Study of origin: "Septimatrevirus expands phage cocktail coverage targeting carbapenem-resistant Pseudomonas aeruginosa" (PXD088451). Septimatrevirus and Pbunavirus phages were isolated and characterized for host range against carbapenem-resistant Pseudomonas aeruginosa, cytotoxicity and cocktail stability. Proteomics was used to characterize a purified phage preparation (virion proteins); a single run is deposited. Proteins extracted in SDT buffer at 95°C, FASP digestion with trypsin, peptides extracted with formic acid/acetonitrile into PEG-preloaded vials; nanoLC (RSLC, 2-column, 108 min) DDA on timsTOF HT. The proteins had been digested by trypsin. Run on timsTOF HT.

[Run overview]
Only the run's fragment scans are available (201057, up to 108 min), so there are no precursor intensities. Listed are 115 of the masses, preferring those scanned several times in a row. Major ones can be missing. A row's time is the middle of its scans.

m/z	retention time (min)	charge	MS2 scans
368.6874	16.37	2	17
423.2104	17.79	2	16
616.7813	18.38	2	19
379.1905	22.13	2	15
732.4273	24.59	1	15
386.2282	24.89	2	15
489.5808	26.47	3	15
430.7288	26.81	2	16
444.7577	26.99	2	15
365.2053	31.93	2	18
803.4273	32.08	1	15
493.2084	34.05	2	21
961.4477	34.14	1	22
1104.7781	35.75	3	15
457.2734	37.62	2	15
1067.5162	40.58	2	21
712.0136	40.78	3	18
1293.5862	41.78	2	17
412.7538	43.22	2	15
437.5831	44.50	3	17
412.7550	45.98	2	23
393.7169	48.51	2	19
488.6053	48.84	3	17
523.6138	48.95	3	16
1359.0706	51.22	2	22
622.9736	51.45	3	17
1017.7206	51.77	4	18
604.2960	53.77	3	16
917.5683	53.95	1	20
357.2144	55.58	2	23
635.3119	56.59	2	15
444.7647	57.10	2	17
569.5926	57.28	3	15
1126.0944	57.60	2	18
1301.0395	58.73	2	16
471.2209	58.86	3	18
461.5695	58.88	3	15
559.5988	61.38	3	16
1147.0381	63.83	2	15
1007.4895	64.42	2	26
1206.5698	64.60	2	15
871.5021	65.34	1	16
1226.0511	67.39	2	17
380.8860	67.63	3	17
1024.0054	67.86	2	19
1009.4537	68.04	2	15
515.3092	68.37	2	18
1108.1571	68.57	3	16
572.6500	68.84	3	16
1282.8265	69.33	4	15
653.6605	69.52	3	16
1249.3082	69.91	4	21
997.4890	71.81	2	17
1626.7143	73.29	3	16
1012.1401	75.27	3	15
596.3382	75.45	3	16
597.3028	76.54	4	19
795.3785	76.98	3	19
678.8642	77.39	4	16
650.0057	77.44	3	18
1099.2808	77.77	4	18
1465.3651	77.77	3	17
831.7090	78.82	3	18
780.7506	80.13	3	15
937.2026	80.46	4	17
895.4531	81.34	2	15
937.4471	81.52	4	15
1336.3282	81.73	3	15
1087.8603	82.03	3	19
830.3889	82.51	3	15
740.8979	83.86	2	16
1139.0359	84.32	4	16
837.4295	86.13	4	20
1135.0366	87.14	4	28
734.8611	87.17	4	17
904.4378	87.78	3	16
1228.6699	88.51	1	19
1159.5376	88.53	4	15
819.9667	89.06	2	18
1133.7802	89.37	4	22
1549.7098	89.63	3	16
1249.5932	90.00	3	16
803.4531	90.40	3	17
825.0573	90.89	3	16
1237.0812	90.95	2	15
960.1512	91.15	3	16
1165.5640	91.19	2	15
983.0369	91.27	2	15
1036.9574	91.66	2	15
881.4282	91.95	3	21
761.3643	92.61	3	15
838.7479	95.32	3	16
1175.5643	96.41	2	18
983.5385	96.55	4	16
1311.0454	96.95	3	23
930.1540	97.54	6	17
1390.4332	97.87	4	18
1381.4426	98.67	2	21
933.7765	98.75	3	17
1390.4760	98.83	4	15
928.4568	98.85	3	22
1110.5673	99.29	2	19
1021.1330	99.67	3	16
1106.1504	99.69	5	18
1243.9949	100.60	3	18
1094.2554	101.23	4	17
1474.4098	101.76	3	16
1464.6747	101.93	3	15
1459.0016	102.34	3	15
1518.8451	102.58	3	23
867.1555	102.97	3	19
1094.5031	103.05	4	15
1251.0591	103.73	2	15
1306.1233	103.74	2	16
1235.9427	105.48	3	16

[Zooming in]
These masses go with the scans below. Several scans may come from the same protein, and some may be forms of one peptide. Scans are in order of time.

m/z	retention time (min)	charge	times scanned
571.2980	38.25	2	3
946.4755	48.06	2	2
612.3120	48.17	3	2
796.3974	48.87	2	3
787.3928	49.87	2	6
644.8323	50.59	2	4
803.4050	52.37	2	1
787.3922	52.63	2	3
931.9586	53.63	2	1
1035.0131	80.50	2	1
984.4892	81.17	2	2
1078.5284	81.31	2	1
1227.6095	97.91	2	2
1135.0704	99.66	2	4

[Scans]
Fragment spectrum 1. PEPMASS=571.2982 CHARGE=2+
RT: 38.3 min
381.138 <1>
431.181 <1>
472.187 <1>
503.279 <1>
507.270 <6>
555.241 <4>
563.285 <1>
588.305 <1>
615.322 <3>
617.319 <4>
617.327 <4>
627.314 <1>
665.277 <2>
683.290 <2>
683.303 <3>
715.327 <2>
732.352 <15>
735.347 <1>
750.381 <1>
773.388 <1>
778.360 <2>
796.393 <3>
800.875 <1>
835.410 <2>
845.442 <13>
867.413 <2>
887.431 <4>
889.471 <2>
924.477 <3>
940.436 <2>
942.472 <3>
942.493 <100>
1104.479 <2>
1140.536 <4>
Peak labels:
942.49 → y8
732.35 → y6
845.44 → y7
507.27 → y9++
617.33 → y5
555.24 → internal PLDND
683.30 → internal PLDNDQ
924.48 → y8-H2O
715.33 → y6-NH3
503.28 → y4
Leading candidate: AGAPLDNDQIK
Posterior probability: 0.99

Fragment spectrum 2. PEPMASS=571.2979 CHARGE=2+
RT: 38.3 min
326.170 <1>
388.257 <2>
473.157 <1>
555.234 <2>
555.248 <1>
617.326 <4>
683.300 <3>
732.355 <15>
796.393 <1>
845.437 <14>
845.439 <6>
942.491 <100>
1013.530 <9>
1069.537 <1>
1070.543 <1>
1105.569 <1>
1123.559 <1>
The same precursor as scan 1 and at about the same time. Shared peaks include that scan's y5, y6, y7 and y8.
Peak labels:
942.49 → y8
732.36 → y6
845.44 → y7
1013.53 → y9
617.33 → y5
683.30 → internal PLDNDQ
388.26 → y3
1070.54 → y10
326.17 → internal PLD
Leading candidate: AGAPLDNDQIK
Posterior probability: 0.99

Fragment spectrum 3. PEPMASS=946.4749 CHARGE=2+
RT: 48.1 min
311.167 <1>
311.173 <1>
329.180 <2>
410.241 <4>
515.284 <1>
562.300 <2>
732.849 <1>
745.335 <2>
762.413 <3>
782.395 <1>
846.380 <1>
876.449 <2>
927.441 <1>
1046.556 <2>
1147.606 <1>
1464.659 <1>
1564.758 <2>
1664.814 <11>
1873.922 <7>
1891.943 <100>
Peak labels:
1891.94 → p
1664.81 → y15
410.24 → b4-H2O
762.41 → y6
876.45 → y7
562.30 → y4
1046.56 → y9
329.18 → b3
745.34 → b7
846.38 → b8
515.28 → b5
311.17 → b3-H2O
1147.61 → y10
782.40 → y14++
732.85 → y13++
927.44 → b9-H2O
Leading candidate: NITVSDDTVANTVDK[+57.0215]SR
Posterior probability: 0.65
Close rivals: NITVSDDTVANTVD[+57.0215]KSR (0.05)
Too few site-determining ions to place the modification firmly.

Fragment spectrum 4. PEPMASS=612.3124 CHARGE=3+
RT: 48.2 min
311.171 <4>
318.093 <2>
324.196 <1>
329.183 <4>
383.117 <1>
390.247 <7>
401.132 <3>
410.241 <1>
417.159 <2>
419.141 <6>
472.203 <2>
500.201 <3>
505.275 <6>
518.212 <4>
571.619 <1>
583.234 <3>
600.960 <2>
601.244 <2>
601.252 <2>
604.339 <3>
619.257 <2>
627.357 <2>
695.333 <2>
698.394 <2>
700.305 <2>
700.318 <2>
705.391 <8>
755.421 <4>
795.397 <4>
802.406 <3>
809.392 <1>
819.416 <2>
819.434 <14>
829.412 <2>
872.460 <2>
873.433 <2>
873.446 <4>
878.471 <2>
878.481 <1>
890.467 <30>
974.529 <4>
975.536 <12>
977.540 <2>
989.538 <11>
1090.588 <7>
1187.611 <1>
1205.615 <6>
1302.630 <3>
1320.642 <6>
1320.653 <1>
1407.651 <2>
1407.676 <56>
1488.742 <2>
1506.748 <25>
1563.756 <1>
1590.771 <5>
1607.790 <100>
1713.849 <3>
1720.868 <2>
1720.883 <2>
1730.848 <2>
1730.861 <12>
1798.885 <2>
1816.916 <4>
Peak labels:
1607.79 → y15
1407.68 → y13
890.47 → y8
1506.75 → y14
819.43 → y7
989.54 → y9
705.39 → y6
1090.59 → y10
390.25 → y3
1320.64 → y12
1205.62 → y11
505.28 → y4
419.14 → internal SDDT
1590.77 → y15-NH3
795.40 → y15-H2O++
329.18 → b3
311.17 → b3-H2O
873.45 → y8-NH3
802.41 → y7-NH3
604.34 → y5
1302.63 → y12-H2O
1720.87 → y16
1488.74 → y14-H2O
695.33 → y13-H2O++
318.09 → internal SDD
872.46 → y8-H2O
410.24 → b4-H2O
1187.61 → y11-H2O
Leading candidate: NITVSDDTVANTVDKSR
Posterior probability: 0.99

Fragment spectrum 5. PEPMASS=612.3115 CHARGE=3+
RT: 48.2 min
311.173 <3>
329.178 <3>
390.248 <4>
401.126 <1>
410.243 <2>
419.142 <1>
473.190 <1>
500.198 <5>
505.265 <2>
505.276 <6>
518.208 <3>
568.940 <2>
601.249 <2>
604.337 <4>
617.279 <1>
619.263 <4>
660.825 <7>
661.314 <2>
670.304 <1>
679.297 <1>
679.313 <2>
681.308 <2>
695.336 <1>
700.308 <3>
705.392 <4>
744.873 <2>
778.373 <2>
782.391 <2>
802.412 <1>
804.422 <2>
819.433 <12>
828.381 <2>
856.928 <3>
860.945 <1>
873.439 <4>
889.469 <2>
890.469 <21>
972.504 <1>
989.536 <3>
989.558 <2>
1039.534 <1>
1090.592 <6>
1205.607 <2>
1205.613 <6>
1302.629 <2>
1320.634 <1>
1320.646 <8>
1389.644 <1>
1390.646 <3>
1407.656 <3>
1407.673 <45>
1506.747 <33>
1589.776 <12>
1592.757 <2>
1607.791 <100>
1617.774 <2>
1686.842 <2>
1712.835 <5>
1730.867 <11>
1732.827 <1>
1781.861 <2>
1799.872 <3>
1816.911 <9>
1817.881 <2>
The same precursor as scan 4 and at about the same time. Recurring here: scan 4's y8, y9, y10, y11, y12, y13, y14 and y15.
Peak labels:
1607.79 → y15
1407.67 → y13
1506.75 → y14
890.47 → y8
1589.78 → y15-H2O
819.43 → y7
660.83 → y12++
1205.61 → y11
505.28 → y4
1090.59 → y10
604.34 → y5
705.39 → y6
873.44 → y8-NH3
390.25 → y3
311.17 → b3-H2O
989.54 → y9
329.18 → b3
1390.65 → y13-NH3
778.37 → b15-H2O++
1302.63 → y12-H2O
410.24 → b4-H2O
828.38 → b8-H2O
744.87 → y14-H2O++
860.95 → y16++
1320.63 → y12
802.41 → y7-NH3
695.34 → y13-H2O++
1389.64 → y13-H2O
972.50 → y9-NH3
419.14 → internal SDDT
Leading candidate: NITVSDDTVANTVDKSR
Posterior probability: 0.99

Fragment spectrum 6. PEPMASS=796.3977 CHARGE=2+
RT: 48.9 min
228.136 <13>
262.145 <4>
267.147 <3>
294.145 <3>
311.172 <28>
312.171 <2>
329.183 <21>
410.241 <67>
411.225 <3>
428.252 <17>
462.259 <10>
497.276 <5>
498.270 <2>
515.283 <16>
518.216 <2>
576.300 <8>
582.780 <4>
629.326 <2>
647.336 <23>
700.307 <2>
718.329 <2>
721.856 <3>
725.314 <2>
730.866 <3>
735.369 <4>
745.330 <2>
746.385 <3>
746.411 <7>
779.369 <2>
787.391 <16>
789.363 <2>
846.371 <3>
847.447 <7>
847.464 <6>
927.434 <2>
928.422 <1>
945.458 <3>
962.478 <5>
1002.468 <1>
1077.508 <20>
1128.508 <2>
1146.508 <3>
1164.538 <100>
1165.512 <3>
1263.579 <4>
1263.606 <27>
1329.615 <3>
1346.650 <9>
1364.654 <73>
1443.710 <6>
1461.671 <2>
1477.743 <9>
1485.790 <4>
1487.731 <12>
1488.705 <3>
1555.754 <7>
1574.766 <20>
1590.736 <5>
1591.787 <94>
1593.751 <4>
Relative to scan 5, the neutral mass is about 243.13 Da lighter. Shared peaks include that scan's b3. Shifted by that mass: scan 5's y4 to 262.15 (y2 here), y6 to 462.26 (y4 here), y7 to 576.30 (y5 here), y8 to 647.34 (y6 here), y9 to 746.41 (y7 here).
Peak labels:
1164.54 → y11
1591.79 → p
1364.65 → y13
410.24 → b4-H2O
311.17 → b3-H2O
1263.61 → y12
647.34 → y6
329.18 → b3
1077.51 → y10
428.25 → b4
787.39 → p-H2O++
515.28 → b5
228.14 → b2
462.26 → y4
1477.74 → y14
1346.65 → y13-H2O
576.30 → y5
746.41 → y7
847.45 → y8
962.48 → y9
497.28 → b5-H2O
582.78 → y11++
262.15 → y2
945.46 → b9
730.87 → y14-NH3++
411.23 → b4-NH3
846.37 → b8
629.33 → y6-H2O
745.33 → b7
927.43 → b9-H2O
928.42 → b9-NH3
Leading candidate: NITVSDDTVANTVDK
Posterior probability: 0.99

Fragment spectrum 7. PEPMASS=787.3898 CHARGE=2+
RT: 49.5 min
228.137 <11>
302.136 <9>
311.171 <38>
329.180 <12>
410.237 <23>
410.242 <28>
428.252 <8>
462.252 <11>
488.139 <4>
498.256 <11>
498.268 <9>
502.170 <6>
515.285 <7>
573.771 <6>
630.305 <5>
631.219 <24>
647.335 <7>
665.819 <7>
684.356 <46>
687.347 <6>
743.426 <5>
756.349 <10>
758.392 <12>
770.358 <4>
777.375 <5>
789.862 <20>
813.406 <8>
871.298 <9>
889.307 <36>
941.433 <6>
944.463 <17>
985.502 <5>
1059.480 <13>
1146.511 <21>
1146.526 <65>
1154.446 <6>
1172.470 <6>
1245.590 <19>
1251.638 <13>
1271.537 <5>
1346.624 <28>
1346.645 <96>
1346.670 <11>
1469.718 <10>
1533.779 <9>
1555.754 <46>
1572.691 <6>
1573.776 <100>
Peak labels:
1573.78 → p
1346.65 → y13
1146.53 → y11
311.17 → b3-H2O
410.24 → b4-H2O
1245.59 → y12
944.46 → y9
1059.48 → y10
329.18 → b3
498.26 → b5-NH3
462.25 → y4
228.14 → b2
302.14 → internal VSD
428.25 → b4
515.29 → b5
647.34 → y6
573.77 → y11++
630.31 → b6
Leading candidate: NITVSDDT[-18.0106]VANTVDK
Posterior probability: 0.45
Close rivals: NITVSDD[-18.0106]TVANTVDK (0.40)
Too few site-determining ions to place the modification firmly.

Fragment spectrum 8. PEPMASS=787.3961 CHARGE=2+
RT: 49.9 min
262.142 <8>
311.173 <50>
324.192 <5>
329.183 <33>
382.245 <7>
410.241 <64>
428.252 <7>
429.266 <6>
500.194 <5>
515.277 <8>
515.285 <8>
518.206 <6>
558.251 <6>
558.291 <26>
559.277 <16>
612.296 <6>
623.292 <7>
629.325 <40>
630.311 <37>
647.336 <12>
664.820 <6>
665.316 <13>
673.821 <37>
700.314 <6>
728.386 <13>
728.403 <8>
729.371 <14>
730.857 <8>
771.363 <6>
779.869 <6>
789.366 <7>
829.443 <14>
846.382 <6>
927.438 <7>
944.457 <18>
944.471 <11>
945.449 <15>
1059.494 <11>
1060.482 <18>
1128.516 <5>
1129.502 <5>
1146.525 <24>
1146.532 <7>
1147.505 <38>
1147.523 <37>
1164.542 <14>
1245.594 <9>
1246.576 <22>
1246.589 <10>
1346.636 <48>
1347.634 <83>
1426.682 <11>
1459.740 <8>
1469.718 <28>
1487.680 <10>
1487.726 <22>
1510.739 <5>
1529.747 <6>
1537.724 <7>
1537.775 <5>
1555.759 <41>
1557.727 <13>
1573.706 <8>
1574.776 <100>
Relative to scan 6, this peptide measures about 18.00 Da lighter. Shared peaks include that scan's b3, b4, b5, b8, b9 and y2. Moved by the same mass: that scan's y5 to 558.29, y6 to 629.33, y8 to 829.44, y9 to 944.47, y10 to 1059.49.
Peak labels:
410.24 → b4-H2O
311.17 → b3-H2O
1346.64 → y13
629.33 → y6
630.31 → b6
673.82 → y13++
329.18 → b3
558.29 → y5
1146.53 → y11
945.45 → b9
829.44 → y8
665.32 → y13-NH3++
728.39 → y7
1059.49 → y10
944.47 → y9
1246.59 → y12 M+1
1245.59 → y12
262.14 → y2
515.29 → b5
1459.74 → y14
623.29 → y12++
428.25 → b4
927.44 → b9-H2O
664.82 → y13-H2O++
612.30 → b6-H2O
846.38 → b8
1129.50 → y11-NH3
1128.52 → y11-H2O
Leading candidate: NITVSDDTVANT[-18.0106]VDK
Posterior probability: 0.65
Close rivals: NITVSDDTVANTVD[-18.0106]K (0.20)
Too few site-determining ions to place the modification firmly.

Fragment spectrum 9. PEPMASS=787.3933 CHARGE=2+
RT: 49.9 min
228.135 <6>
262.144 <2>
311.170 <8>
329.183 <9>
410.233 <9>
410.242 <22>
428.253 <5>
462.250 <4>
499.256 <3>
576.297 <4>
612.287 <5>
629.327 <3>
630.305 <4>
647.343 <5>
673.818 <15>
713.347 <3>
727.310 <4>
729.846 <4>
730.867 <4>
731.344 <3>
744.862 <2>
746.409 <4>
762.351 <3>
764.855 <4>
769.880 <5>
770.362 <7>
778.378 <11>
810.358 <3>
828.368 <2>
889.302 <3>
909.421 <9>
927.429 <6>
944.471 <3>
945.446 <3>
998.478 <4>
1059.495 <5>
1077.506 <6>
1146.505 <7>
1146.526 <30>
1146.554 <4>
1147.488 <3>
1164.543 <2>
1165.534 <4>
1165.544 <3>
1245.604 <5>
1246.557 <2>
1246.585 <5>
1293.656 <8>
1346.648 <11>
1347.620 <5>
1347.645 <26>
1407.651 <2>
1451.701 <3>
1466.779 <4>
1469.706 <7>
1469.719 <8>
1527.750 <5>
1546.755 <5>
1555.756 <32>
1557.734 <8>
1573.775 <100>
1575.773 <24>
Peak labels:
1573.78 → p
1146.53 → y11
410.24 → b4-H2O
673.82 → y13++
1346.65 → y13
778.38 → p-H2O++
909.42 → b9-H2O
329.18 → b3
311.17 → b3-H2O
927.43 → b9
228.14 → b2
612.29 → b6-H2O
1059.50 → y10
428.25 → b4
647.34 → y6
1245.60 → y12
630.31 → b6
746.41 → y7
462.25 → y4
998.48 → b10
576.30 → y5
944.47 → y9
629.33 → y6-H2O
810.36 → b8-H2O
262.14 → y2
828.37 → b8
Leading candidate: NITVSDDT[-18.0106]VANTVDK
Posterior probability: 0.25
Close rivals: NITVSDD[-18.0106]TVANTVDK (0.25); NITVS[-18.0106]DDTVANTVDK (0.25); NITVSD[-18.0106]DTVANTVDK (0.10)
Too few site-determining ions to place the modification firmly.

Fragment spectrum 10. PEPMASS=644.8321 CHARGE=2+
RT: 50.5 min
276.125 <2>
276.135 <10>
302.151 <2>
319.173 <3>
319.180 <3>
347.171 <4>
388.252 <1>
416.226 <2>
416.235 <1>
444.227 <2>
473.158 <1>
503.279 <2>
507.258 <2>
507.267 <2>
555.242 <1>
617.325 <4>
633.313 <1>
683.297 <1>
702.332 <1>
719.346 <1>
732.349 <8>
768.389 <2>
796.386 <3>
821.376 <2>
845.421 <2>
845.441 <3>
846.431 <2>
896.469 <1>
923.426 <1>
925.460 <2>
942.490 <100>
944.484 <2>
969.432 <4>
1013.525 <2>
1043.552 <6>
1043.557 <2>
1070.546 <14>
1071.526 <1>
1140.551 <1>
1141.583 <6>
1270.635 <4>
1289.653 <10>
Relative to scan 1, this peptide measures about 147.07 Da heavier. Shared peaks include that scan's y4, y5, y6, y7, y8 and y9++.
Peak labels:
942.49 → y8
1070.55 → y10
276.14 → b3
732.35 → y6
1141.58 → y11
347.17 → b4
617.33 → y5
845.44 → y7
416.23 → a5
507.27 → y9++
503.28 → y4
925.46 → y8-NH3
444.23 → b5
1013.53 → y9
683.30 → internal PLDNDQ
555.24 → internal PLDND
388.25 → y3
Leading candidate: FAGAPLDNDQIK
Posterior probability: 0.99

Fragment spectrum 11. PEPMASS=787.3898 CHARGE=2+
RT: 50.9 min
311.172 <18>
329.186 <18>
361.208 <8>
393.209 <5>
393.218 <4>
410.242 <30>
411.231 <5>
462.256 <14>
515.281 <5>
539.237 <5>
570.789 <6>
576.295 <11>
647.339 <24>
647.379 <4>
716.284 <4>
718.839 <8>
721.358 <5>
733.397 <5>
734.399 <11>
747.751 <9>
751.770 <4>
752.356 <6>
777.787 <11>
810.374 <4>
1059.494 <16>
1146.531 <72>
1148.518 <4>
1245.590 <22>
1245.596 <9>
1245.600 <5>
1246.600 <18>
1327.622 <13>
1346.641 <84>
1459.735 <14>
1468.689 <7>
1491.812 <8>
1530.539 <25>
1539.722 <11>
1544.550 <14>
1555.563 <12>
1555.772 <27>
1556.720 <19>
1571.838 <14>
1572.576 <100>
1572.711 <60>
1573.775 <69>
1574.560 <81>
Peak labels:
1346.64 → y13
1146.53 → y11
1573.78 → p
410.24 → b4-H2O
647.34 → y6
311.17 → b3-H2O
329.19 → b3
1059.49 → y10
462.26 → y4
1459.74 → y14
576.30 → y5
1245.60 → y12
361.21 → y3
721.36 → y14-H2O++
515.28 → b5
411.23 → b4-NH3
810.37 → b8-H2O
Leading candidate: NITVSDDT[-18.0106]VANTVDK
Posterior probability: 0.30
Close rivals: NITVSD[-18.0106]DTVANTVDK (0.30); NITVSDD[-18.0106]TVANTVDK (0.30)
Too few site-determining ions to place the modification firmly.

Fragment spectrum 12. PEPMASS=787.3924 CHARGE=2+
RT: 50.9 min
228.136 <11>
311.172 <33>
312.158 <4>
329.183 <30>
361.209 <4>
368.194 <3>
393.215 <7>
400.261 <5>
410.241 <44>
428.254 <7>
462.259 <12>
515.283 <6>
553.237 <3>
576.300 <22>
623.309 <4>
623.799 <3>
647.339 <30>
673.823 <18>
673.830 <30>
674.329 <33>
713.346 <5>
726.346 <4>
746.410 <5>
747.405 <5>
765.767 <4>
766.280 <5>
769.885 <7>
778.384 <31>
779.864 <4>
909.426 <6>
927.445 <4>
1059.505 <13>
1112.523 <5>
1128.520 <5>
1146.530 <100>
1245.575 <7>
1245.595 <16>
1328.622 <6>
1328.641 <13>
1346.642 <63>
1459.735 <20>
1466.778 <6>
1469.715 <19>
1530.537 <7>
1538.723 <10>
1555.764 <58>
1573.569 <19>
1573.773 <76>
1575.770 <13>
Peak labels:
1146.53 → y11
1573.77 → p
1346.64 → y13
410.24 → b4-H2O
311.17 → b3-H2O
778.38 → p-H2O++
329.18 → b3
647.34 → y6
576.30 → y5
1459.74 → y14
673.82 → y13++
1245.60 → y12
1328.64 → y13-H2O
1059.51 → y10
462.26 → y4
228.14 → b2
428.25 → b4
515.28 → b5
909.43 → b9-H2O
1112.52 → b11
746.41 → y7
1128.52 → y11-H2O
623.31 → y12++
361.21 → y3
312.16 → b3-NH3
927.45 → b9
368.19 → internal T[-18.0106]VAN
Leading candidate: NITVSDDT[-18.0106]VANTVDK
Posterior probability: 0.30
Close rivals: NITVSD[-18.0106]DTVANTVDK (0.30); NITVSDD[-18.0106]TVANTVDK (0.30)
Too few site-determining ions to place the modification firmly.

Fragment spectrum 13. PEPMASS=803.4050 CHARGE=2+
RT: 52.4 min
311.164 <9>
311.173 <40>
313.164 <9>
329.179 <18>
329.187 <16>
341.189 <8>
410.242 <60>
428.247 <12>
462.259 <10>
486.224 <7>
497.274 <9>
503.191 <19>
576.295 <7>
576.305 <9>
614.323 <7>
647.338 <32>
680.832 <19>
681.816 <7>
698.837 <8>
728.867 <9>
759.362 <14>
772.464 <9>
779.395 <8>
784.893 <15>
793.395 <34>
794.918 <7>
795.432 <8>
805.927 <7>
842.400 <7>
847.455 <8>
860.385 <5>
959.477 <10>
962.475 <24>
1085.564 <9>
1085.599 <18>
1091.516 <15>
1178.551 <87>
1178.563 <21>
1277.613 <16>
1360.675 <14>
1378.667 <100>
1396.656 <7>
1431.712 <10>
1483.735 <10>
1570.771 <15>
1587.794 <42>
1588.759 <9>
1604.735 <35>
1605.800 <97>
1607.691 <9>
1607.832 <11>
Peak labels: none made
Leading candidate: no peptide assigned

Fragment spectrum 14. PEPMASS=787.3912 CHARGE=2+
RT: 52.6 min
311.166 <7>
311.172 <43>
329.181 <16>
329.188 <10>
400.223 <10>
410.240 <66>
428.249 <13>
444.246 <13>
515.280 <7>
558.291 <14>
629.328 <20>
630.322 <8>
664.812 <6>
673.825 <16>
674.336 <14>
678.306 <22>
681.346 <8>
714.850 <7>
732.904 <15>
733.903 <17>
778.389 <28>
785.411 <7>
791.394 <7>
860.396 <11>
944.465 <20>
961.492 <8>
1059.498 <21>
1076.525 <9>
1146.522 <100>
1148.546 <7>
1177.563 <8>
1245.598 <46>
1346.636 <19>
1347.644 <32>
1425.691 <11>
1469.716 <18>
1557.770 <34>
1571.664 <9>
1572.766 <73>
Peak labels:
1146.52 → y11
410.24 → b4-H2O
1245.60 → y12
311.17 → b3-H2O
778.39 → p-H2O++
1059.50 → y10
629.33 → y6
944.47 → y9
1346.64 → y13
329.18 → b3
673.83 → y13++
558.29 → y5
428.25 → b4
444.25 → y4
630.32 → b6
515.28 → b5
664.81 → y13-H2O++
Leading candidate: NITVSDDTVANT[-18.0106]VDK
Posterior probability: 0.45
Close rivals: NITVSDDTVANTVD[-18.0106]K (0.40)
Too few site-determining ions to place the modification firmly.

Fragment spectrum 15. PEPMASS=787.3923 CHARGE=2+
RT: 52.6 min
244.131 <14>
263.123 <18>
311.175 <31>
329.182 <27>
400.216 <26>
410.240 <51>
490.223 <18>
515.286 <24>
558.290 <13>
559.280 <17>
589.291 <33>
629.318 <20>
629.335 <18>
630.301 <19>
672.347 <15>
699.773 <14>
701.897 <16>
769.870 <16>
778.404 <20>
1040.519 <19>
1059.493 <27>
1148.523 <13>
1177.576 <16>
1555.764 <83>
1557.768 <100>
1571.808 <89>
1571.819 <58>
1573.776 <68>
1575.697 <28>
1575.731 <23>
Peak labels:
1573.78 → p
410.24 → b4-H2O
311.18 → b3-H2O
329.18 → b3
1059.49 → y10
515.29 → b5
629.32 → y6
630.30 → b6
244.13 → y2
558.29 → y5
Leading candidate: NITVSDDTVANTVD[-18.0106]K
Posterior probability: 0.25
Close rivals: NITVSDDTVANT[-18.0106]VDK (0.15)
Too few site-determining ions to place the modification firmly.

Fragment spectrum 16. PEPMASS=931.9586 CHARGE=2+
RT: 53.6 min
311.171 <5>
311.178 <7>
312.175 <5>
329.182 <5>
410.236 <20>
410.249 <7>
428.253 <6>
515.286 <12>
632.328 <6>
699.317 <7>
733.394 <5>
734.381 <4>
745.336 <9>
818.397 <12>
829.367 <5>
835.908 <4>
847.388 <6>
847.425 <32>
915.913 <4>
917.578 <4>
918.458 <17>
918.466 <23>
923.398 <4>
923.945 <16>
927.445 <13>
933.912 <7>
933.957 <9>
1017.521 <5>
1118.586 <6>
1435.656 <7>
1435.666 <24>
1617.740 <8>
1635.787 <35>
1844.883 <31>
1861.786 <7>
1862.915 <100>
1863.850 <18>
Peak labels:
1862.92 → p
1635.79 → y15
847.43 → y7
1435.67 → y13
918.47 → y8
410.24 → b4-H2O
927.45 → b9-H2O
515.29 → b5
818.40 → y15++
745.34 → b7
632.33 → y5
1118.59 → y10
428.25 → b4
329.18 → b3
311.17 → b3-H2O
733.39 → y6
829.37 → b8-NH3
1017.52 → y9
835.91 → b16-H2O++
Leading candidate: NITVSDDTVANTVDK[+27.9949]SR
Posterior probability: 0.45
Close rivals: NITVSDDTVANTVDKS[+27.9949]R (0.40)
Too few site-determining ions to place the modification firmly.

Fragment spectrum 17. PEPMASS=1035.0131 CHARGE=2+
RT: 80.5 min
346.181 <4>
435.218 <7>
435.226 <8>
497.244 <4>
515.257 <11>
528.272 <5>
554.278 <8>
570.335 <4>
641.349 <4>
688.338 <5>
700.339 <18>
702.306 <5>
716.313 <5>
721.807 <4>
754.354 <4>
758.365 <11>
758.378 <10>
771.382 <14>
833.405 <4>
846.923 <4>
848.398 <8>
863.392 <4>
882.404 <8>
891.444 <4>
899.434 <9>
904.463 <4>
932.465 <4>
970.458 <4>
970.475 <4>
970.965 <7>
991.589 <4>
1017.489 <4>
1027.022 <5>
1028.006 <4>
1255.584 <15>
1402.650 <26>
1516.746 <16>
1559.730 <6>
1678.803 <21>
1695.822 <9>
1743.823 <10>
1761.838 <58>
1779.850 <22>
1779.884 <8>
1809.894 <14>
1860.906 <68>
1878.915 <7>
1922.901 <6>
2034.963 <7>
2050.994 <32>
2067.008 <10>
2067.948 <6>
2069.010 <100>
Peak labels:
2069.01 → p
1860.91 → b17-H2O
1761.84 → b16-H2O
1402.65 → b13
1779.85 → b16
1678.80 → b15
700.34 → b7
1255.58 → b12
771.38 → b8
515.26 → b5
899.43 → b9
554.28 → y5
882.40 → b9-NH3
435.23 → internal YTVA
1878.92 → b17
497.24 → b5-H2O
754.35 → b8-NH3
Leading candidate: AVSAWNAAQNNQFIYTVAT
Posterior probability: 0.99

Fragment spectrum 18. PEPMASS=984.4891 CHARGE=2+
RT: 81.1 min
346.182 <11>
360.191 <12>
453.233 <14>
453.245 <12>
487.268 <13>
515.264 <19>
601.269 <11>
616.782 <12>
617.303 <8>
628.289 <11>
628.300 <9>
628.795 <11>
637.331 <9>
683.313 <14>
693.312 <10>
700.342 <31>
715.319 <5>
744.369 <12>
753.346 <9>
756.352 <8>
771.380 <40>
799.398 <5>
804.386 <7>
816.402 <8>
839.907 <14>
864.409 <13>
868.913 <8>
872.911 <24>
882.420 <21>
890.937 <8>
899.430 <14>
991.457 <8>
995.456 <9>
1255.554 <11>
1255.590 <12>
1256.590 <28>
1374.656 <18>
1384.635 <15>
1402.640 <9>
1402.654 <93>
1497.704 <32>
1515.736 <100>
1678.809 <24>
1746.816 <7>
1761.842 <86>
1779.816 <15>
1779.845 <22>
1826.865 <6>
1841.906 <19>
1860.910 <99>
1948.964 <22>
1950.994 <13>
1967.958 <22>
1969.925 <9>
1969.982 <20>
Compared with scan 17, the neutral mass is about 101.05 Da lighter. Recurring here: scan 17's b5, b7, b8, b9, b12, b13, b15 and b16. Moved by the same mass: that scan's y5 to 453.23 (y4 here).
Peak labels:
1515.74 → b14
1860.91 → b17-H2O
1402.65 → b13
1761.84 → b16-H2O
771.38 → b8
1497.70 → b14-H2O
700.34 → b7
1678.81 → b15
1779.85 → b16
1967.96 → p
882.42 → b9-NH3
515.26 → b5
1374.66 → a13
1384.64 → b13-H2O
453.23 → y4
899.43 → b9
683.31 → b7-NH3
487.27 → a5
1255.59 → b12
995.46 → b10-H2O
Leading candidate: AVSAWNAAQNNQFIYTVA
Posterior probability: 0.99

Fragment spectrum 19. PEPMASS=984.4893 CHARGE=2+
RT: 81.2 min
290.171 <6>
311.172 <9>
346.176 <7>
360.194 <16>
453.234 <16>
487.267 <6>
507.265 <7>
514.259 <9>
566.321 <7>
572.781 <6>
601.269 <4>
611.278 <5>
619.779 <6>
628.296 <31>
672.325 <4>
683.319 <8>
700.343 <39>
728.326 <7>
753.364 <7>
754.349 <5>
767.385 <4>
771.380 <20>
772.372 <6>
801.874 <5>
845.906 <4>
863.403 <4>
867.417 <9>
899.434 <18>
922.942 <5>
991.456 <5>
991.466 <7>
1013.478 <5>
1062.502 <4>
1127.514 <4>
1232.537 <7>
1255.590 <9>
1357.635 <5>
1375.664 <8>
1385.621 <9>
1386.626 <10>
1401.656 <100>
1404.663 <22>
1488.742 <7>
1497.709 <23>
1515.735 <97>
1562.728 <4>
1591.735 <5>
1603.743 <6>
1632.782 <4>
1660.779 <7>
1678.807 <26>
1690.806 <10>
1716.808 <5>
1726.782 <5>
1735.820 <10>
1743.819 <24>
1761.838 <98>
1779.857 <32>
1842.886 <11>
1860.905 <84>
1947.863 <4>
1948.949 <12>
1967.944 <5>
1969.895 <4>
Same precursor as scan 18 and at about the same time. The peaks in common include scan 18's b7, b8, b9, b12, b14, b15, b16 and y4.
Peak labels:
1761.84 → b16-H2O
1515.74 → b14
1860.91 → b17-H2O
700.34 → b7
1779.86 → b16
1678.81 → b15
1497.71 → b14-H2O
771.38 → b8
899.43 → b9
453.23 → y4
1386.63 → b13-NH3 M+1
1385.62 → b13-NH3
1255.59 → b12
311.17 → b4-H2O
683.32 → b7-NH3
753.36 → b8-H2O
566.32 → y5
1660.78 → b15-H2O
290.17 → y3
754.35 → b8-NH3
1013.48 → b10
1127.51 → b11
Leading candidate: AVSAWNAAQNNQFIYTVA
Posterior probability: 0.99

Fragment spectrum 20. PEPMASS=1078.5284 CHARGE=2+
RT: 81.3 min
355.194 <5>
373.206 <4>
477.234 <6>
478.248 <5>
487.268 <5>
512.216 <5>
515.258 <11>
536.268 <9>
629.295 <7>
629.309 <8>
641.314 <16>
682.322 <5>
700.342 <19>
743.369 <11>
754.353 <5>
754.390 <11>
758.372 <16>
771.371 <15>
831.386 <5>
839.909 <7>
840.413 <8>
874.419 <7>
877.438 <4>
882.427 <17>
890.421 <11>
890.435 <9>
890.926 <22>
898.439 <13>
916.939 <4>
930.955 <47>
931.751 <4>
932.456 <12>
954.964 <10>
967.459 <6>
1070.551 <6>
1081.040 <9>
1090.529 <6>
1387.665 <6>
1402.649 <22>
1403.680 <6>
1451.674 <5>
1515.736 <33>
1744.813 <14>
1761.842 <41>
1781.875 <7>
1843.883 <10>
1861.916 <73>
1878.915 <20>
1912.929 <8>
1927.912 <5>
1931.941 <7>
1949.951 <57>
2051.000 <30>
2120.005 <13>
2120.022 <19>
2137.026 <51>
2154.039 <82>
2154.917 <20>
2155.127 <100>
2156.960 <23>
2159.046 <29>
Against scan 17, the neutral mass is about 87.03 Da heavier. Shared peaks include that scan's b5, b7, b8, b13 and b17. Moved by the same mass: scan 17's y5 to 641.31 (y6 here).
Peak labels:
1949.95 → b18
1761.84 → b16-H2O
1515.74 → b14
2051.00 → b19
1402.65 → b13
1878.92 → b17
700.34 → b7
641.31 → y6
771.37 → b8
515.26 → b5
629.31 → b6
1931.94 → b18-H2O
487.27 → a5
478.25 → y5
754.35 → b8-NH3
373.21 → internal TVAT
Leading candidate: AVSAWNAAQNNQFIYTVATS
Posterior probability: 0.99

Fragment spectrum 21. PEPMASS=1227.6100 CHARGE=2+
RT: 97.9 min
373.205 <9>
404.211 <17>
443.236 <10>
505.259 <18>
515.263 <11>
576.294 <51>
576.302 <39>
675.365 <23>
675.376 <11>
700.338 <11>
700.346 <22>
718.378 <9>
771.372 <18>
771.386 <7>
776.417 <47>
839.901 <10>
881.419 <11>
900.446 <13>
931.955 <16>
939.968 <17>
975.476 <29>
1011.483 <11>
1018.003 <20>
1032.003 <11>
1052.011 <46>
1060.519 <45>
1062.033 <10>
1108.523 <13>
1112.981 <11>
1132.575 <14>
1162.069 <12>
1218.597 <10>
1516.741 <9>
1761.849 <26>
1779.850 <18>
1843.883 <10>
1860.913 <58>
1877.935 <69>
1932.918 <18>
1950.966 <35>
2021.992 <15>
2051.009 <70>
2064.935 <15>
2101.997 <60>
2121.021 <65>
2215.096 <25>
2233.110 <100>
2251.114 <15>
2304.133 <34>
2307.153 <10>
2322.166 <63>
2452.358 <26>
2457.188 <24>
Compared with scan 20, this peptide measures about 298.16 Da heavier. Shared peaks include that scan's b5, b7, b8 and b19. Moved by the same mass: scan 20's y5 to 776.42 (y8 here).
Peak labels:
2233.11 → b21-H2O
2051.01 → b19
2121.02 → b20-NH3
2322.17 → b22
1860.91 → b17-H2O
776.42 → y8
576.30 → y6
2304.13 → b22-H2O
1761.85 → b16-H2O
675.37 → y7
1779.85 → b16
505.26 → y5
1932.92 → b18-NH3
771.37 → b8
404.21 → y4
2251.11 → b21
881.42 → b9-H2O
515.26 → b5
700.34 → b7
1218.60 → p-H2O++
373.21 → internal TVAT
Leading candidate: AVSAWNAAQNNQFIYTVATSLAN
Posterior probability: 0.90

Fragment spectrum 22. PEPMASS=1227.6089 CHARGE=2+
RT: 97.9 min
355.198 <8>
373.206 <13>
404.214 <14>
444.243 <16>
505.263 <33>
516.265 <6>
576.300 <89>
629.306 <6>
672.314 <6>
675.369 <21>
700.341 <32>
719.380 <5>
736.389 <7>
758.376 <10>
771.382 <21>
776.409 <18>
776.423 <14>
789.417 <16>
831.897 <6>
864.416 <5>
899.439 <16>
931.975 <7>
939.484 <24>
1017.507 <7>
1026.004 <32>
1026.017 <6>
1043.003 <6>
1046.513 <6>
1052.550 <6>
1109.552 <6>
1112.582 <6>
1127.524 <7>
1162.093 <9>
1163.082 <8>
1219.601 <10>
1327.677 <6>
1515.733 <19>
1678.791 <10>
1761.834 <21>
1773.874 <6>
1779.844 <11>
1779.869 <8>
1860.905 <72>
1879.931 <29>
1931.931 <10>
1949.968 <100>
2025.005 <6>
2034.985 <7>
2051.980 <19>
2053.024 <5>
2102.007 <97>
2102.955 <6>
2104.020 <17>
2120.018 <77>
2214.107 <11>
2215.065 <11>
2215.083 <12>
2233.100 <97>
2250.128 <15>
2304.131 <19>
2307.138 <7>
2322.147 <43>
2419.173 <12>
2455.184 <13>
The same precursor as scan 21 and at about the same time. The peaks in common include scan 21's b8, b16, b22, y4, y5, y6, y7 and y8.
Peak labels:
1949.97 → b18
2233.10 → b21-H2O
576.30 → y6
2120.02 → b20-H2O
1860.91 → b17-H2O
2322.15 → b22
505.26 → y5
700.34 → b7
939.48 → y9
675.37 → y7
771.38 → b8
1761.83 → b16-H2O
1515.73 → b14
2304.13 → b22-H2O
776.41 → y8
899.44 → b9
404.21 → y4
373.21 → internal TVAT
1779.84 → b16
1931.93 → b18-H2O
1678.79 → b15
1127.52 → b11
1052.55 → y10
629.31 → b6
1327.68 → y12
Leading candidate: AVSAWNAAQNNQFIYTVATSLAN
Posterior probability: 0.99

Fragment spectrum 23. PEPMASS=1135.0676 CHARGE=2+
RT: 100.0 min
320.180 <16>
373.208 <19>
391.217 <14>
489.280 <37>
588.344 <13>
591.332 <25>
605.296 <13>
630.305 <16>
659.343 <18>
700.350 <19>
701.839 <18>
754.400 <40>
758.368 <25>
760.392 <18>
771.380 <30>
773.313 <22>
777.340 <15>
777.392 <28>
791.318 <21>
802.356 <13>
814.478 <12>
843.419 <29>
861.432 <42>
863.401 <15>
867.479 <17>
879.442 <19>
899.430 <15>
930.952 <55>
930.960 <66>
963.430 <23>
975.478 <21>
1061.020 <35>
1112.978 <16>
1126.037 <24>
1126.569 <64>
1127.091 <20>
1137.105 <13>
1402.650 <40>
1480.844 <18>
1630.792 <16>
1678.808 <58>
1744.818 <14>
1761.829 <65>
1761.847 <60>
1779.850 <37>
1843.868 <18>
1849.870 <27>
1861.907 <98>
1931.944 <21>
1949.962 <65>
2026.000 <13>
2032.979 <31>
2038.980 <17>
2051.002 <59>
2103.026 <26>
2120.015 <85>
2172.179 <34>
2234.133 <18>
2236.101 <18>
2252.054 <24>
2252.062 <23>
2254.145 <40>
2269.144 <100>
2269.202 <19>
Relative to scan 20, this peptide measures about 113.08 Da heavier. Recurring here: scan 20's b7, b8, b13, b18 and b19. Shifted by that mass: that scan's y5 to 591.33 (y6 here), y6 to 754.40 (y7 here).
Peak labels:
2269.14 → p
1861.91 → b17-NH3
2120.02 → b20-H2O
1761.83 → b16-H2O
1949.96 → b18
1126.57 → p-NH3++
2051.00 → b19
1678.81 → b15
1402.65 → b13
754.40 → y7
1779.85 → b16
2032.98 → b19-H2O
771.38 → b8
591.33 → y6
1931.94 → b18-H2O
373.21 → y4-H2O
700.35 → b7
867.48 → y8
320.18 → y3
899.43 → b9
391.22 → y4
Leading candidate: AVSAWNAAQNNQFIYTVATSL
Posterior probability: 0.99

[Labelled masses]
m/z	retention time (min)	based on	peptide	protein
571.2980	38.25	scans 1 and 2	AGAPLDNDQIK	Uncharacterized protein (A0A6M4B9K2)
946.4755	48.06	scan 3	NITVSDDTVANTVDK[+57.0215]SR (uncertain)	Uncharacterized protein (A0A6M4B9K2), if the peptide is right
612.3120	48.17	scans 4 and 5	NITVSDDTVANTVDKSR	Uncharacterized protein (A0A6M4B9K2)
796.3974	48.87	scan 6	NITVSDDTVANTVDK	Uncharacterized protein (A0A6M4B9K2)
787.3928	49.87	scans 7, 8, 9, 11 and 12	NITVSDDTVANT[-18.0106]VDK (site uncertain)	Uncharacterized protein (A0A6M4B9K2)
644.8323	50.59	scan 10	FAGAPLDNDQIK	Uncharacterized protein (A0A6M4B9K2)
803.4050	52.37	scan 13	unknown	-
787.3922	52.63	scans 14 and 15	NITVSDDTVANT[-18.0106]VDK (site uncertain)	Uncharacterized protein (A0A6M4B9K2)
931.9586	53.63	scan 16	NITVSDDTVANTVDK[+27.9949]SR (site uncertain)	Uncharacterized protein (A0A6M4B9K2)
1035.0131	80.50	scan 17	AVSAWNAAQNNQFIYTVAT	Uncharacterized protein (A0A6M4B9K2)
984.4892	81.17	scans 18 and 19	AVSAWNAAQNNQFIYTVA	Uncharacterized protein (A0A6M4B9K2)
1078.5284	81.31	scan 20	AVSAWNAAQNNQFIYTVATS	Uncharacterized protein (A0A6M4B9K2)
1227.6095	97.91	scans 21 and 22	AVSAWNAAQNNQFIYTVATSLAN	Uncharacterized protein (A0A6M4B9K2)
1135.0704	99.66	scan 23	AVSAWNAAQNNQFIYTVATSL	Uncharacterized protein (A0A6M4B9K2)

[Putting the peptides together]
- Scans 1, 2, 4, 5, 6, 7, 8, 9, 10, 11, 12, 14, 16, 17, 18, 19, 20, 21, 22 and 23: 9 peptides of Uncharacterized protein (A0A6M4B9K2, Pseudomonas phage Epa15). These scans cover residues 205-239 and 298-314 of its 475 residues. Scans 3 and 15 may belong here too.